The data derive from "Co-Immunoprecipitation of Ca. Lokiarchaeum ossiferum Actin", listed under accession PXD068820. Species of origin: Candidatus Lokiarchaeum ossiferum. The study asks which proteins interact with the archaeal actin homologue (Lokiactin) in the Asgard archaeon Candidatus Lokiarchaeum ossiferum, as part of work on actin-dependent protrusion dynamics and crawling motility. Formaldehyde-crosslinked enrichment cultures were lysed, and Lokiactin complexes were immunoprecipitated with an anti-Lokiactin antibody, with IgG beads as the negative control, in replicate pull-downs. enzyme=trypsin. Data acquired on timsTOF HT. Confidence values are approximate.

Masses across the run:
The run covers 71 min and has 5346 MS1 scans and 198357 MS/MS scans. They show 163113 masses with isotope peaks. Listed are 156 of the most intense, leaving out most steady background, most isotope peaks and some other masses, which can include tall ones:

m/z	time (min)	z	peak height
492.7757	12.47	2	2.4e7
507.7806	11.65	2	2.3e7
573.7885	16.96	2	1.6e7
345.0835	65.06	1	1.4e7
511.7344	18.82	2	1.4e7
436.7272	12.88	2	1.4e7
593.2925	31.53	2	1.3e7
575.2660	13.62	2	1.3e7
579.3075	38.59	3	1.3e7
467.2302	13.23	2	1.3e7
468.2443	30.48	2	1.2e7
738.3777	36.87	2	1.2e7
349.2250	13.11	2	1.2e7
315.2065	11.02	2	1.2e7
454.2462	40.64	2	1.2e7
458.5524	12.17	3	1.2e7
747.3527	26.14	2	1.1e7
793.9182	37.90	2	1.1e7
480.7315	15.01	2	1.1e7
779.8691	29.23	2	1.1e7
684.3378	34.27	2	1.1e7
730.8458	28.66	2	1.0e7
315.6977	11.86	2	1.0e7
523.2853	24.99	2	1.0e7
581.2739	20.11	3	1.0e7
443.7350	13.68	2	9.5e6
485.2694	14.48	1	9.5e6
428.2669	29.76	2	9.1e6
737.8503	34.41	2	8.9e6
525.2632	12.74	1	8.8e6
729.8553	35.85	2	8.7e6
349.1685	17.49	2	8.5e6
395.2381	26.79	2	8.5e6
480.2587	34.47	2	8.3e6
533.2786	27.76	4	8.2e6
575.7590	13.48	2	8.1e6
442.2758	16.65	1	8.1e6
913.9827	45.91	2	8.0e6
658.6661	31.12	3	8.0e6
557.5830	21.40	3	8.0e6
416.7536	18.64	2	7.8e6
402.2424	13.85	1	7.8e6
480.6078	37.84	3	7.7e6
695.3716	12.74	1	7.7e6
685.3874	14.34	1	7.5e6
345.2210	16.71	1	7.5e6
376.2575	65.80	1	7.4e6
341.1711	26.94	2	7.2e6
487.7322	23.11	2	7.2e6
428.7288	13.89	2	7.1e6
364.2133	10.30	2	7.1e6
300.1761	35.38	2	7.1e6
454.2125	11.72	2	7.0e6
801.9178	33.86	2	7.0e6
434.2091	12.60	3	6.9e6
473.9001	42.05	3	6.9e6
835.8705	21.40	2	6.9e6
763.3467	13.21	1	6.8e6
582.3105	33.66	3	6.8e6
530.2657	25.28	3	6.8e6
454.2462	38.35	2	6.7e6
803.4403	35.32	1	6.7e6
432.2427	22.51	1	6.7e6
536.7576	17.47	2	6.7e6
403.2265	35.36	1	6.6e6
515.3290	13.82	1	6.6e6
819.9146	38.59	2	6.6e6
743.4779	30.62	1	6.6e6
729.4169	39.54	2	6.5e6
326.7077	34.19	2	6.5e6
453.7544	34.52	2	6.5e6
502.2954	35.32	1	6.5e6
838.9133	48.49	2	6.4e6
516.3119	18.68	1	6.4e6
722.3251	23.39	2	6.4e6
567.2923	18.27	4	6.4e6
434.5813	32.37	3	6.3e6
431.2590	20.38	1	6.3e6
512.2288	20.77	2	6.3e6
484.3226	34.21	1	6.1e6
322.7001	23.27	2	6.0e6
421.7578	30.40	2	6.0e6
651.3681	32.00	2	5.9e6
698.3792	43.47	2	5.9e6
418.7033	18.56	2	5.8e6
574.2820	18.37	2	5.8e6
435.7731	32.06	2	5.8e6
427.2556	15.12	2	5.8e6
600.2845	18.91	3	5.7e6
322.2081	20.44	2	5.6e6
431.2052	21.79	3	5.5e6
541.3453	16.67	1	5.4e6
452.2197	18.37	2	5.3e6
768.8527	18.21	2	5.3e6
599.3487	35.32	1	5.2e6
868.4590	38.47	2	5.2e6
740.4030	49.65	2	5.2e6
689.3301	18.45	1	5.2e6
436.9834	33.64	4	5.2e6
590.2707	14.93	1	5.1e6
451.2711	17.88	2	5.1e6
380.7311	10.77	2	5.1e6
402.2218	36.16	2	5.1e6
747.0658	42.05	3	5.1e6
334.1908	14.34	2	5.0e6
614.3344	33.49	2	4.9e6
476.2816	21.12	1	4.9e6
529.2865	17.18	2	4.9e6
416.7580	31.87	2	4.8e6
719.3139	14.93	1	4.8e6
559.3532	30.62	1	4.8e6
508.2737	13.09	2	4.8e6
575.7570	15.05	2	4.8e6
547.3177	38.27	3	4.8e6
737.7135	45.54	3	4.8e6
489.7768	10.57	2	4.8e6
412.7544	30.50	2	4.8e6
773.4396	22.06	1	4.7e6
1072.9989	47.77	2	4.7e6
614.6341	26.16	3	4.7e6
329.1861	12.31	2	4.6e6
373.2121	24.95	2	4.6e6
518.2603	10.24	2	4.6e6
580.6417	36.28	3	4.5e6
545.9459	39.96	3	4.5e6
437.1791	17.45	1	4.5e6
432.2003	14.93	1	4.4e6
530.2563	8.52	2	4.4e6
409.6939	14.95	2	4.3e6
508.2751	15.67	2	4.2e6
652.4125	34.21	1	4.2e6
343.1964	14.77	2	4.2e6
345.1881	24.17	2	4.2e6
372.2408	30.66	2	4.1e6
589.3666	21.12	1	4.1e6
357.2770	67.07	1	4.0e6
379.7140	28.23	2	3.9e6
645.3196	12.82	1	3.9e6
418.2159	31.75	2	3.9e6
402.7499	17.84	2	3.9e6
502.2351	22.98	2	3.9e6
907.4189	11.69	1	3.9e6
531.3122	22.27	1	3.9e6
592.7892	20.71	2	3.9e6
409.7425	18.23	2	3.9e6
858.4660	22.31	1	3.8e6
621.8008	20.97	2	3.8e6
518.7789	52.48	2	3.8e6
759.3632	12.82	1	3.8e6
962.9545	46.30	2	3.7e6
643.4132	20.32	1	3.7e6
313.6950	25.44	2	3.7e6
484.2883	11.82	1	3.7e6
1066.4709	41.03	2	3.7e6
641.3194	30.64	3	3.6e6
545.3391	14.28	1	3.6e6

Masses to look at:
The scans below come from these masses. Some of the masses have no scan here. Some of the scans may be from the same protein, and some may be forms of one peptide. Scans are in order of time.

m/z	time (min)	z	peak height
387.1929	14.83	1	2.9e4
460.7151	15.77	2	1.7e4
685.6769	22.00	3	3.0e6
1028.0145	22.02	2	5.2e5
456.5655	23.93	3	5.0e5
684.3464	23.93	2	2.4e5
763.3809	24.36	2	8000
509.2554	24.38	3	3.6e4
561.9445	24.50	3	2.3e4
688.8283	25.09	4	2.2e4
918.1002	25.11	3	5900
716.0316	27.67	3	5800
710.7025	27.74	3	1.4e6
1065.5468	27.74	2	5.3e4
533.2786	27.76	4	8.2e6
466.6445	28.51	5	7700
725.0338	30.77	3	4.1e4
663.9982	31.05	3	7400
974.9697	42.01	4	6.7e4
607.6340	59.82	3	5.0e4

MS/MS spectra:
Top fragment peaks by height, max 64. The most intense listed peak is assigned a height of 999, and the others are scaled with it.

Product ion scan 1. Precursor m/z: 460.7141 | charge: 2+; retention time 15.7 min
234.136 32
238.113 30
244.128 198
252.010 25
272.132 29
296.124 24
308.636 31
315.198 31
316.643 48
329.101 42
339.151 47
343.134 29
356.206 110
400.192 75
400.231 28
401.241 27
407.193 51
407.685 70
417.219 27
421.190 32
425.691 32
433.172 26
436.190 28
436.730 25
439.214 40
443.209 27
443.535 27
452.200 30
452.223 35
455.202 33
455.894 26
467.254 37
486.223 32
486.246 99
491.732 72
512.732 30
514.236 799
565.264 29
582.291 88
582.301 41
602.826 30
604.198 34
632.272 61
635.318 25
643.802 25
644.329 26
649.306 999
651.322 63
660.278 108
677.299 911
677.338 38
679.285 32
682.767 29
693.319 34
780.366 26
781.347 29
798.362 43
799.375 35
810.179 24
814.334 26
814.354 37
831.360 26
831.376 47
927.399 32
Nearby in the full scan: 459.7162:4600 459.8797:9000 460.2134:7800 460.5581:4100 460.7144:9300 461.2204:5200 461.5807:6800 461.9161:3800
Assignments: y3 244.128; b2 272.132; b5++ 339.151; b3 400.192; y4 407.193; b7-NH3++ 407.685; precursor-NH3++ 452.200; b4 514.236; y6-NH3 632.272; y6 649.306; b5-NH3 660.278; b5 677.299; b7-NH3 814.354; b7 831.376
Candidate: RDQNYPGA, 0.95
Source protein: Protease 1 (P15636, Achromobacter lyticus), a common contaminant

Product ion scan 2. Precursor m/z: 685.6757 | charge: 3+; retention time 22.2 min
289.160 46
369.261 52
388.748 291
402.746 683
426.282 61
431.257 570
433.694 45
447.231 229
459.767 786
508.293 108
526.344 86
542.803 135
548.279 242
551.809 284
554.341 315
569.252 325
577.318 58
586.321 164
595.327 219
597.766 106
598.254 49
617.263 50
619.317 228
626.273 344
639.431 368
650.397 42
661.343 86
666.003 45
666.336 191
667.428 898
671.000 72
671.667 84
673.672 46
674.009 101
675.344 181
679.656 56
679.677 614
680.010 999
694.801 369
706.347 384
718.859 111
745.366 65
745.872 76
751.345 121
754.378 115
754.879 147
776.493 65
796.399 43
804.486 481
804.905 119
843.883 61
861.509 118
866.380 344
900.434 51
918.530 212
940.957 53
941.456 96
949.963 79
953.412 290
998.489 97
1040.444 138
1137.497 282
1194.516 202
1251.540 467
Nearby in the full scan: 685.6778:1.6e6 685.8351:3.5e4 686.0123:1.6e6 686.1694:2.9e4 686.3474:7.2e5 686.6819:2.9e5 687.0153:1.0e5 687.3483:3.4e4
Assignments: y2 289.160; b3 369.261; b7++ 402.746; b4 426.282; b8++ 431.257; y8++ 433.694; y4 447.231; b9++ 459.767; b10++ 508.293; a5 526.344; b11-H2O++ 542.803; y5 548.279; b11++ 551.809; b5 554.341; y11++ 569.252; b12-H2O++ 586.321; b12++ 595.327; y12++ 597.766; y13-H2O++ 617.263; y6 619.317; y13++ 626.273; a6 639.431; b6-NH3 650.397; b13-H2O++ 666.336; b6 667.428; b13++ 675.344; precursor-H2O+++ 679.677; precursor-H2O+++ iso1 680.010; y14++ 694.801; y7 706.347; b14++ 718.859; b15-H2O++ 745.366; b15-H2O++ iso1 745.872; y15++ 751.345; b15++ 754.378; b15++ iso1 754.879; a7 776.493; b7 804.486; b16++ 804.905; y17++ 843.883; b8 861.509; y8 866.380; y18++ 900.434; b9 918.530; b19++ 940.957; y19-NH3++ 941.456; y19++ 949.963; y9 953.412; y10 1040.444; y11 1137.497; y12 1194.516; y13 1251.540
Candidate: RVLGQLHGGPSSC[Carbamidomethyl]SATGTNR, 0.99
Source protein: Protease 1 (P15636, Achromobacter lyticus), a common contaminant

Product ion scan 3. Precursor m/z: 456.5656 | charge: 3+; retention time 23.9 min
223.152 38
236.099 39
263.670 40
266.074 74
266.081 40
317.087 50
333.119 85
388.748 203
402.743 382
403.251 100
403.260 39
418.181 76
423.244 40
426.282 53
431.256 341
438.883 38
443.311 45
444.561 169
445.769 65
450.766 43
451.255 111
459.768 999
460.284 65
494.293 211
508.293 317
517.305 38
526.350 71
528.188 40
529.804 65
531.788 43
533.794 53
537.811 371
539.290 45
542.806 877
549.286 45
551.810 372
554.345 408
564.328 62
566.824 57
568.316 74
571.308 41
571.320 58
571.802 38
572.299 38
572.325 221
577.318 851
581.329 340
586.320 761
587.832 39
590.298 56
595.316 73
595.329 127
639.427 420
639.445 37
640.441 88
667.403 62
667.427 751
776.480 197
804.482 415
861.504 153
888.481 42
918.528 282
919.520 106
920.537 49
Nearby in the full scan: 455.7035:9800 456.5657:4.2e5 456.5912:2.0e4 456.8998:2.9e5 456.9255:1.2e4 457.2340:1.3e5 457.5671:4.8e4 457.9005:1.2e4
Relative to scan 2, the neutral mass is about 687.33 Da lighter. The peaks in common include scan 2's b7++, b8, b8++, b9, b9++, b10++, b11++ and b12++. Shifted by that mass: that scan's y9 to 266.081 (y2 here).
Assignments: y2 266.081; b7++ 402.743; b4 426.282; b8++ 431.256; b9-H2O++ 450.766; b9-NH3++ 451.255; b9++ 459.768; b10++ 508.293; a5 526.350; b11-H2O++ 542.806; b11++ 551.810; b5 554.345; b12-H2O++ 586.320; b12++ 595.329; a6 639.427; b6 667.427; b7 804.482; b8 861.504; b9 918.528
Candidate: RVLGQLHGGPSSC[Carbamidomethyl], 0.99
Source protein: Protease 1 (P15636, Achromobacter lyticus), a common contaminant

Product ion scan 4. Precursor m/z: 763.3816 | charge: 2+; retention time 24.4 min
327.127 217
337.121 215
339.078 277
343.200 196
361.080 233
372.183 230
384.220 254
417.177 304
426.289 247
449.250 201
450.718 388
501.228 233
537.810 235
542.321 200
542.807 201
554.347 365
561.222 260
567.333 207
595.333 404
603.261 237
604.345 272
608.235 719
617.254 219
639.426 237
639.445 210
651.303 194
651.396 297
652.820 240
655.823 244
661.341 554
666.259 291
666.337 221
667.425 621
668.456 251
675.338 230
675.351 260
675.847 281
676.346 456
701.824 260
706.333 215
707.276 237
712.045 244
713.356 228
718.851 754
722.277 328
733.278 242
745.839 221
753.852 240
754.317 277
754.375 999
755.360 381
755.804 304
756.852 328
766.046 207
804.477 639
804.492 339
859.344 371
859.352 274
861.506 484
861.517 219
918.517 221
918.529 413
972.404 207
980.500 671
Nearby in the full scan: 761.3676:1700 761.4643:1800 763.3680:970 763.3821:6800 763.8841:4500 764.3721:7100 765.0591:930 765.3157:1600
Compared with scan 3, this peptide measures about 158.07 Da heavier. Shared peaks include scan 3's b4, b5, b6, b7, b8, b9 and b12++.
Assignments: y3 337.121; b4 426.289; b11-H2O++ 542.807; b5 554.347; b12++ 595.333; y6 608.235; b13-H2O++ 666.337; b6 667.425; b13++ 675.338; b14++ 718.851; y8 722.277; precursor-H2O++ 754.375; b7 804.477; y9 859.344; b8 861.506; b9 918.529; y10 972.404
Candidate: RVLGQLHGGPSSC[Carbamidomethyl]SA, 0.99
Source protein: Protease 1 (P15636, Achromobacter lyticus), a common contaminant

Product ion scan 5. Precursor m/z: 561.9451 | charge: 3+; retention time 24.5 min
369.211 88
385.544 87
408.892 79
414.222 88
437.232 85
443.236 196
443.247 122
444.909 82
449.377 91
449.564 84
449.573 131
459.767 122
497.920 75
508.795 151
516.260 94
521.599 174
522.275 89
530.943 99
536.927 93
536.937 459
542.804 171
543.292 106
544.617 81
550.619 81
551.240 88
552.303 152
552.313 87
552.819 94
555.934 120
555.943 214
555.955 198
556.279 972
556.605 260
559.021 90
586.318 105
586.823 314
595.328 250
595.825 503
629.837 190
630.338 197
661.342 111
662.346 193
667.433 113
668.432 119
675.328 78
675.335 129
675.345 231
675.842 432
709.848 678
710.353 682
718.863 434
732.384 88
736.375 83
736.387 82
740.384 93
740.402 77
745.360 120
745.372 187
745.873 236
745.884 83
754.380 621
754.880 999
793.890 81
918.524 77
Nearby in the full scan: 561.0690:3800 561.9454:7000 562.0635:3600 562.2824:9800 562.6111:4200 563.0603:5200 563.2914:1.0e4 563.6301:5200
Compared with scan 4, the neutral mass is about 158.06 Da heavier. Recurring here: scan 4's b6, b9, b12++, b13++ and b14++.
Assignments: b9++ 459.767; b11-H2O++ 542.804; b11-NH3++ 543.292; precursor-H2O+++ 555.943; precursor-NH3+++ 556.279; b12-H2O++ 586.318; b12-NH3++ 586.823; b12++ 595.328; b6 667.433; b13++ 675.345; b14-H2O++ 709.848; b14-NH3++ 710.353; b14++ 718.863; b15-H2O++ 745.372; b15-NH3++ 745.873; b15++ 754.380; b15++ iso1 754.880; b9 918.524
Candidate: RVLGQLHGGPSSC[Carbamidomethyl]SATG, 0.55
Source protein: Protease 1 (P15636, Achromobacter lyticus), a common contaminant, if the peptide is right

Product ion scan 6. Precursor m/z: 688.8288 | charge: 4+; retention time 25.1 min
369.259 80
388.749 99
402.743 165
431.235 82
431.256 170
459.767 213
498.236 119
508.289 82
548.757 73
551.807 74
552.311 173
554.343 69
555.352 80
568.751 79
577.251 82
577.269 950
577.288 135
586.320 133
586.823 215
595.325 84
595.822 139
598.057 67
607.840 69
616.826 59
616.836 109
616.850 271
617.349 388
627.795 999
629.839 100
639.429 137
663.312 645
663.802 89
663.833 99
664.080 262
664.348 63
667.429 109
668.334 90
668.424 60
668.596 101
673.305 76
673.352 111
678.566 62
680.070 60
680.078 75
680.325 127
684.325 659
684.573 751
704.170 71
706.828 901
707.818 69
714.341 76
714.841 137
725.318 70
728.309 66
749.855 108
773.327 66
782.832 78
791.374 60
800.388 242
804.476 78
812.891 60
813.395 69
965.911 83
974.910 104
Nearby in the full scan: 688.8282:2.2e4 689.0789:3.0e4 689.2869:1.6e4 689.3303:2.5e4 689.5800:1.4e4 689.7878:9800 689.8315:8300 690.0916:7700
Relative to scan 2, the neutral mass is about 697.28 Da heavier. The peaks in common include scan 2's b6, b7, b7++, b8++, b9++, b10++, b11++ and b12++. Shifted by that mass, divided by the ion's charge: that scan's y13++ to 974.910 (y19++ here).
Assignments: b3 369.259; b7++ 402.743; b8++ 431.256; b9++ 459.767; y8++ 498.236; b10++ 508.289; y9++ 548.757; b11++ 551.807; b5 554.343; y10-NH3++ 568.751; y10++ 577.269; b12-H2O++ 586.320; b12-NH3++ 586.823; b12++ 595.325; y11++ 627.795; a6 639.429; y12++ 663.312; b6 667.429; precursor-H2O++++ 684.325; precursor-NH3++++ 684.573; y13++ 706.828; b14++ 714.341; y6 725.318; b15++ 749.855; y14-H2O++ 773.327; b16-H2O++ 791.374; b16++ 800.388; b7 804.476; y19-H2O++ 965.911; y19++ 974.910
Candidate: RVLGQLHGGPSSC[Trioxidation]SATGTNRSDQYGR, 0.90
Source protein: Protease 1 (P15636, Achromobacter lyticus), a common contaminant

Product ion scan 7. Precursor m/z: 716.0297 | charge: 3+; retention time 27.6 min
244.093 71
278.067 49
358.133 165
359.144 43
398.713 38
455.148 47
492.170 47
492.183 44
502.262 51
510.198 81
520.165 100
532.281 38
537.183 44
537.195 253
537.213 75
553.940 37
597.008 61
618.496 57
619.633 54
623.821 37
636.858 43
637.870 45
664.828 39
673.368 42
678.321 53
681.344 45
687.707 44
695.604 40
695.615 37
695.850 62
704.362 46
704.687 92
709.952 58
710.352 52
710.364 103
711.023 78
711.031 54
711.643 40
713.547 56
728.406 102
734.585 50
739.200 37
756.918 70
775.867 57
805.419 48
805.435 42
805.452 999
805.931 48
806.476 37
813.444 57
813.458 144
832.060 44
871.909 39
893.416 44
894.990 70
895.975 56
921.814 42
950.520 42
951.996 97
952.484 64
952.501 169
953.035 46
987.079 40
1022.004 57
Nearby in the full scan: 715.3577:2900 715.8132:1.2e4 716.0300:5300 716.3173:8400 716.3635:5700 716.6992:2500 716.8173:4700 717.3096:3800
Assignments: -
Candidate: unidentified

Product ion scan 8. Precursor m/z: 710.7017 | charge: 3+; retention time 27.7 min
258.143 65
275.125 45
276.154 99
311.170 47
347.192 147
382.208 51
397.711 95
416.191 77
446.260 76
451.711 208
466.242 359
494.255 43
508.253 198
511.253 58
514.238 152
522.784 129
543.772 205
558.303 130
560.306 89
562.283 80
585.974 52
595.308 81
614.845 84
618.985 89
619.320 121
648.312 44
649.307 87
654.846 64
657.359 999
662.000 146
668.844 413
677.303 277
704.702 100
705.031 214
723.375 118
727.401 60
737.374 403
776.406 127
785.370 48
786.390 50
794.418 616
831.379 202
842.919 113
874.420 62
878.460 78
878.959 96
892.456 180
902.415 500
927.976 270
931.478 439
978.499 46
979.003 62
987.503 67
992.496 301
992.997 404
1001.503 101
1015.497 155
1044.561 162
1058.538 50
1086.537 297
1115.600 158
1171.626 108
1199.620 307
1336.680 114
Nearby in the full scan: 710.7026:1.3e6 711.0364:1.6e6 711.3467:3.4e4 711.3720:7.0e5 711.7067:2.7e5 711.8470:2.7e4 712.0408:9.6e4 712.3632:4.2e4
Relative to scan 1, this peptide measures about 1209.67 Da heavier. Recurring here: scan 1's b4, b5 and b7.
Assignments: y2-H2O 258.143; int. HH 275.125; y2 276.154; int. PNV 311.170; y3 347.192; int. PNVA 382.208; y7++ 397.711; b7++ 416.191; y4 446.260; b8++ 451.711; y8++ 466.242; b9++ 508.253; int. PNVAE 511.253; b4 514.238; y9++ 522.784; b10++ 543.772; y10++ 558.303; y5 560.306; y11++ 614.845; a5 649.307; y6 657.359; b12++ 668.844; b5 677.303; precursor-H2O+++ 704.702; precursor-NH3+++ 705.031; y14++ 727.401; b13++ 737.374; y7-H2O 776.406; y7 794.418; b7 831.379; b15++ 842.919; a8 874.420; b16++ 892.456; b8 902.415; b17++ 927.976; y8 931.478; y18-H2O++ 978.499; y18-H2O++ iso1 979.003; y18++ 987.503; b18++ 992.496; b18++ iso1 992.997; b9 1015.497; y9 1044.561; a10 1058.538; b10 1086.537; y10 1115.600; a11 1171.626; b11 1199.620; b12 1336.680
Candidate: RDQNYPGAIAIHHPNVAEK, 0.99
Source protein: Protease 1 (P15636, Achromobacter lyticus), a common contaminant

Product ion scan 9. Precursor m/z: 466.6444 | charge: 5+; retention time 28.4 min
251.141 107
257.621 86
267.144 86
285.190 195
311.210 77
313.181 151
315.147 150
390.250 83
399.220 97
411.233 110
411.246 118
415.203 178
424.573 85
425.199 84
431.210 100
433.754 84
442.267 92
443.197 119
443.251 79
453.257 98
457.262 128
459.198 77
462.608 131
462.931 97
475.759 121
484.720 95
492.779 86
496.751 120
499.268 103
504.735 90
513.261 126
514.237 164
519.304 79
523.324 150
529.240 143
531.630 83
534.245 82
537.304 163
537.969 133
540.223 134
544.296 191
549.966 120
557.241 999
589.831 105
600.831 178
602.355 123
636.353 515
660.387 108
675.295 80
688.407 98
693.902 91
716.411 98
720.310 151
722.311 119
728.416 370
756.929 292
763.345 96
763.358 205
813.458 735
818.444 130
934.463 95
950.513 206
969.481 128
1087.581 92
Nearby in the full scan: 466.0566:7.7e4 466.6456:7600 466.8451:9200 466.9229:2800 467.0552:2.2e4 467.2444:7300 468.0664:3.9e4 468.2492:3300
Assignments: b2 315.147; a3 415.203; y11+++ 424.573; b3 443.197; y8++ 475.759; int. PGAIAI 523.324; y15+++ 537.304; b4-NH3 540.223; y9++ 544.296; b4 557.241; y10++ 600.831; y5 602.355; y11++ 636.353; y6 716.411; b5 720.310; y13++ 728.416; y14++ 756.929; y7 813.458; y8 950.513; y9 1087.581
Candidate: [Carbamyl]-RDQNYPGAIAIHHPNVAEKR, 0.85
Source protein: Protease 1 (P15636, Achromobacter lyticus), a common contaminant

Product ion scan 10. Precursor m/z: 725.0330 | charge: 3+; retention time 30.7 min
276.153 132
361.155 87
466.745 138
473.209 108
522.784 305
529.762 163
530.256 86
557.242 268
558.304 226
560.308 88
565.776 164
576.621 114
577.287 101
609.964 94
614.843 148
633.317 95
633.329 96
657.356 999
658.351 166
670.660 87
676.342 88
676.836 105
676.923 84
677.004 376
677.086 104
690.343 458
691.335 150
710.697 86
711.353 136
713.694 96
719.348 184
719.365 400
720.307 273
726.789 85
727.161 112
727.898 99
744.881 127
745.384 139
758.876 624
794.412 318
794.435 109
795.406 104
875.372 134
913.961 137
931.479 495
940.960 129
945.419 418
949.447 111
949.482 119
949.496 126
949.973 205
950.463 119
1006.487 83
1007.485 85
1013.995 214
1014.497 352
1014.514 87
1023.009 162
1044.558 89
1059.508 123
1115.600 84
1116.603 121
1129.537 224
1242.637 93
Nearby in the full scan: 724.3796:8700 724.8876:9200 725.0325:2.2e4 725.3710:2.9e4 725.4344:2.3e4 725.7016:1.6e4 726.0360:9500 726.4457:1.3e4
Relative to scan 8, this peptide measures about 42.99 Da heavier. Shared peaks include that scan's y6, y7, y8, y9, y9++, y10, y10++ and y11++. Moved by the same mass, divided by the ion's charge: scan 8's b4 to 557.242, b5 to 720.307, b8 to 945.419, b8++ to 473.209, b9++ to 529.762.
Assignments: y2 276.153; b8++ 473.209; y9++ 522.784; b9++ 529.762; b4 557.242; y10++ 558.304; y5 560.308; y11++ 614.843; y6 657.356; b12++ 690.343; precursor-NH3+++ 719.365; b5 720.307; b13++ 758.876; y7 794.412; b16++ 913.961; y8 931.479; b17-NH3++ 940.960; b8 945.419; b17++ 949.482; b18++ 1013.995; b18++ iso1 1014.497; y9 1044.558; y10 1115.600; b10 1129.537; b11 1242.637
Candidate: [Carbamyl]-RDQNYPGAIAIHHPNVAEK, 0.50
Source protein: Protease 1 (P15636, Achromobacter lyticus), a common contaminant, if the peptide is right

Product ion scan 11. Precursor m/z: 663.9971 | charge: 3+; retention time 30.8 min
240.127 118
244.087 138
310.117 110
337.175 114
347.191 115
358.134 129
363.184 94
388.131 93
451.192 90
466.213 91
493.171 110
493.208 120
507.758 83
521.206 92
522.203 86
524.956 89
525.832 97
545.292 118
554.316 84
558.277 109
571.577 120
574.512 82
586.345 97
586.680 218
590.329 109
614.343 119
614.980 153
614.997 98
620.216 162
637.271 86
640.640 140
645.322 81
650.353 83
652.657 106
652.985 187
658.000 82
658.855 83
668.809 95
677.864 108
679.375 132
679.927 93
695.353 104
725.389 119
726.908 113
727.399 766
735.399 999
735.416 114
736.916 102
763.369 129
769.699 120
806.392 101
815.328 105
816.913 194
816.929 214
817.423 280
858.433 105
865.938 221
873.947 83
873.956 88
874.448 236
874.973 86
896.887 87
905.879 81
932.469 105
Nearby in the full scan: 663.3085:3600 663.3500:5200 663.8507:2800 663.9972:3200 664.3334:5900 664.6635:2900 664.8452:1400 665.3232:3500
Assignments: y3 347.191; b3 358.134; b4 521.206; y12++ 650.353; precursor-H2O+++ 658.000; y14++ 735.399; y15++ 816.929; y15++ iso1 817.423; y16++ 873.947
Candidate: DQNYP[Oxidation]GAIAIHHPNVAEK, 0.35
Source protein: Protease 1 (P15636, Achromobacter lyticus), a common contaminant, if the peptide is right

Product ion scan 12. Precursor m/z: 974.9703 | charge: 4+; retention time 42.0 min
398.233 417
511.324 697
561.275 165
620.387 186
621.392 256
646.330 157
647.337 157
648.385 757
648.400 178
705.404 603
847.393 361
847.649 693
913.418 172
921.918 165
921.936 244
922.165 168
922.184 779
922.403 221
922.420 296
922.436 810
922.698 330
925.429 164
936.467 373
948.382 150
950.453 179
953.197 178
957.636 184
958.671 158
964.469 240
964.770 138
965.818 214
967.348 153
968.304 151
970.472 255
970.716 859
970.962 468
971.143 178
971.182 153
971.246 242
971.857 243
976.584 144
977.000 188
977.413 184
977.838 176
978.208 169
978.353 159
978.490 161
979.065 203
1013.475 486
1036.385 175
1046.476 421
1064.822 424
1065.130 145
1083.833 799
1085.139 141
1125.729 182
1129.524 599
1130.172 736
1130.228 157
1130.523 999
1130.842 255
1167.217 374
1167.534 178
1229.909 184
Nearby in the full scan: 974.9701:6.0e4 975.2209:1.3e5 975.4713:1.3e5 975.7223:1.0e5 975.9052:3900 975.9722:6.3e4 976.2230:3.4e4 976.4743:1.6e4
Assignments: b4 398.233; b5 511.324; y12++ 561.275; a6 620.387; y8 646.330; b6 648.385; b7 705.404; y37++++ 921.936; y37++++ iso1 922.184; y37++++ iso2 922.436; y18++ 936.467; precursor-H2O++++ 970.472; precursor-NH3++++ 970.716; precursor-NH3++++ iso1 970.962; b21++ 1013.475; y32+++ 1064.822; y33+++ 1083.833; y34+++ 1129.524; y35+++ 1167.217
Candidate: VLGQLHGGPSSCSATGTNRSDQYGRVFTSWTGGGAAASR, 0.60
Source protein: Protease 1 (P15636, Achromobacter lyticus), a common contaminant, if the peptide is right

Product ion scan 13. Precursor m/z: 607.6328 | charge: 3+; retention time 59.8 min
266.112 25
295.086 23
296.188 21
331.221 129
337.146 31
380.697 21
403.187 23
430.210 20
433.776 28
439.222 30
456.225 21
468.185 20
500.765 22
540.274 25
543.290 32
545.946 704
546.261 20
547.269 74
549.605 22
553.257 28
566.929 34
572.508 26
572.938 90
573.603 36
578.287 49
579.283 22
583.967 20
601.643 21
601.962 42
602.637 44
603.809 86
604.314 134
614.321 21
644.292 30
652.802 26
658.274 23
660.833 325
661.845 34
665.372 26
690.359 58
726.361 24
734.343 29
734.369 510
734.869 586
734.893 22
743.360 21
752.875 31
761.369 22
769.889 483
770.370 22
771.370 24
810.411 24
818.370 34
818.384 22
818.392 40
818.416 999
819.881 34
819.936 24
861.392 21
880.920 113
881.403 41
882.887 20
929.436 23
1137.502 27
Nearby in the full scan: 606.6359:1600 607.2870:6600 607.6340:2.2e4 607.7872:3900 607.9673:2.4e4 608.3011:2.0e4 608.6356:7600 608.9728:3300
Assignments: b3-NH3 266.112; y2 331.221; y6++ 380.697; int. NPAF 430.210; y13+++ 545.946; y8++ 547.269; precursor-NH3+++ 601.962; y9++ 603.809; y4-H2O 614.321; y10++ 660.833; int. PAFNLF 690.359; y11++ 734.369; y11++ iso1 734.869; y6-NH3 743.360; y12-NH3++ 761.369; y12++ 769.889; y13++ 818.416; y7-NH3 929.436
Candidate: ANPAFNLFWAGWDRR, 0.99
Source protein: Protease 1 (P15636, Achromobacter lyticus), a common contaminant

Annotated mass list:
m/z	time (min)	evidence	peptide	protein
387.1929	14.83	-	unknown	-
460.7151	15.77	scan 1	RDQNYPGA	Protease 1 (P15636) of Achromobacter lyticus, a contaminant
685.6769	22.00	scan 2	RVLGQLHGGPSSC[Carbamidomethyl]SATGTNR	Protease 1 (P15636) of Achromobacter lyticus, a contaminant
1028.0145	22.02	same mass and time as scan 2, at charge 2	RVLGQLHGGPSSC[Carbamidomethyl]SATGTNR	Protease 1 (P15636) of Achromobacter lyticus, a contaminant
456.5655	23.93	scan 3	RVLGQLHGGPSSC[Carbamidomethyl]	Protease 1 (P15636) of Achromobacter lyticus, a contaminant
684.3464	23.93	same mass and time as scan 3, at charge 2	RVLGQLHGGPSSC[Carbamidomethyl]	Protease 1 (P15636) of Achromobacter lyticus, a contaminant
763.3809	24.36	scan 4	RVLGQLHGGPSSC[Carbamidomethyl]SA	Protease 1 (P15636) of Achromobacter lyticus, a contaminant
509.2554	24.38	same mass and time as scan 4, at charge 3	RVLGQLHGGPSSC[Carbamidomethyl]SA	Protease 1 (P15636) of Achromobacter lyticus, a contaminant
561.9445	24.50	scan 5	RVLGQLHGGPSSC[Carbamidomethyl]SATG (uncertain)	Protease 1 (P15636) of Achromobacter lyticus, a contaminant, if the peptide is right
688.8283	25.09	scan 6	RVLGQLHGGPSSC[Trioxidation]SATGTNRSDQYGR	Protease 1 (P15636) of Achromobacter lyticus, a contaminant
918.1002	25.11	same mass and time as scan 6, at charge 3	RVLGQLHGGPSSC[Trioxidation]SATGTNRSDQYGR	Protease 1 (P15636) of Achromobacter lyticus, a contaminant
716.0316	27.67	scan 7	unknown	-
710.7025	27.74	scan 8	RDQNYPGAIAIHHPNVAEK	Protease 1 (P15636) of Achromobacter lyticus, a contaminant
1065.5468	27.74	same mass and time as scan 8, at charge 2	RDQNYPGAIAIHHPNVAEK	Protease 1 (P15636) of Achromobacter lyticus, a contaminant
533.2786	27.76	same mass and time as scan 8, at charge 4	RDQNYPGAIAIHHPNVAEK	Protease 1 (P15636) of Achromobacter lyticus, a contaminant
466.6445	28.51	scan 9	[Carbamyl]-RDQNYPGAIAIHHPNVAEKR	Protease 1 (P15636) of Achromobacter lyticus, a contaminant
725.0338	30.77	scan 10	[Carbamyl]-RDQNYPGAIAIHHPNVAEK (uncertain)	Protease 1 (P15636) of Achromobacter lyticus, a contaminant, if the peptide is right
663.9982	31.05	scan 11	DQNYP[Oxidation]GAIAIHHPNVAEK (only a guess)	Protease 1 (P15636) of Achromobacter lyticus, a contaminant, if the peptide is right
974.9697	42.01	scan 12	VLGQLHGGPSSCSATGTNRSDQYGRVFTSWTGGGAAASR (uncertain)	Protease 1 (P15636) of Achromobacter lyticus, a contaminant, if the peptide is right
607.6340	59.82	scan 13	ANPAFNLFWAGWDRR	Protease 1 (P15636) of Achromobacter lyticus, a contaminant

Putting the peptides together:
- Scans 1, 2, 3, 4, 6, 8, 9 and 13: 8 peptides of Protease 1 (P15636, Achromobacter lyticus), a common contaminant. These scans cover residues 328-361 and 409-434 of its 653 residues. Scans 5, 10, 11 and 12 may belong here too.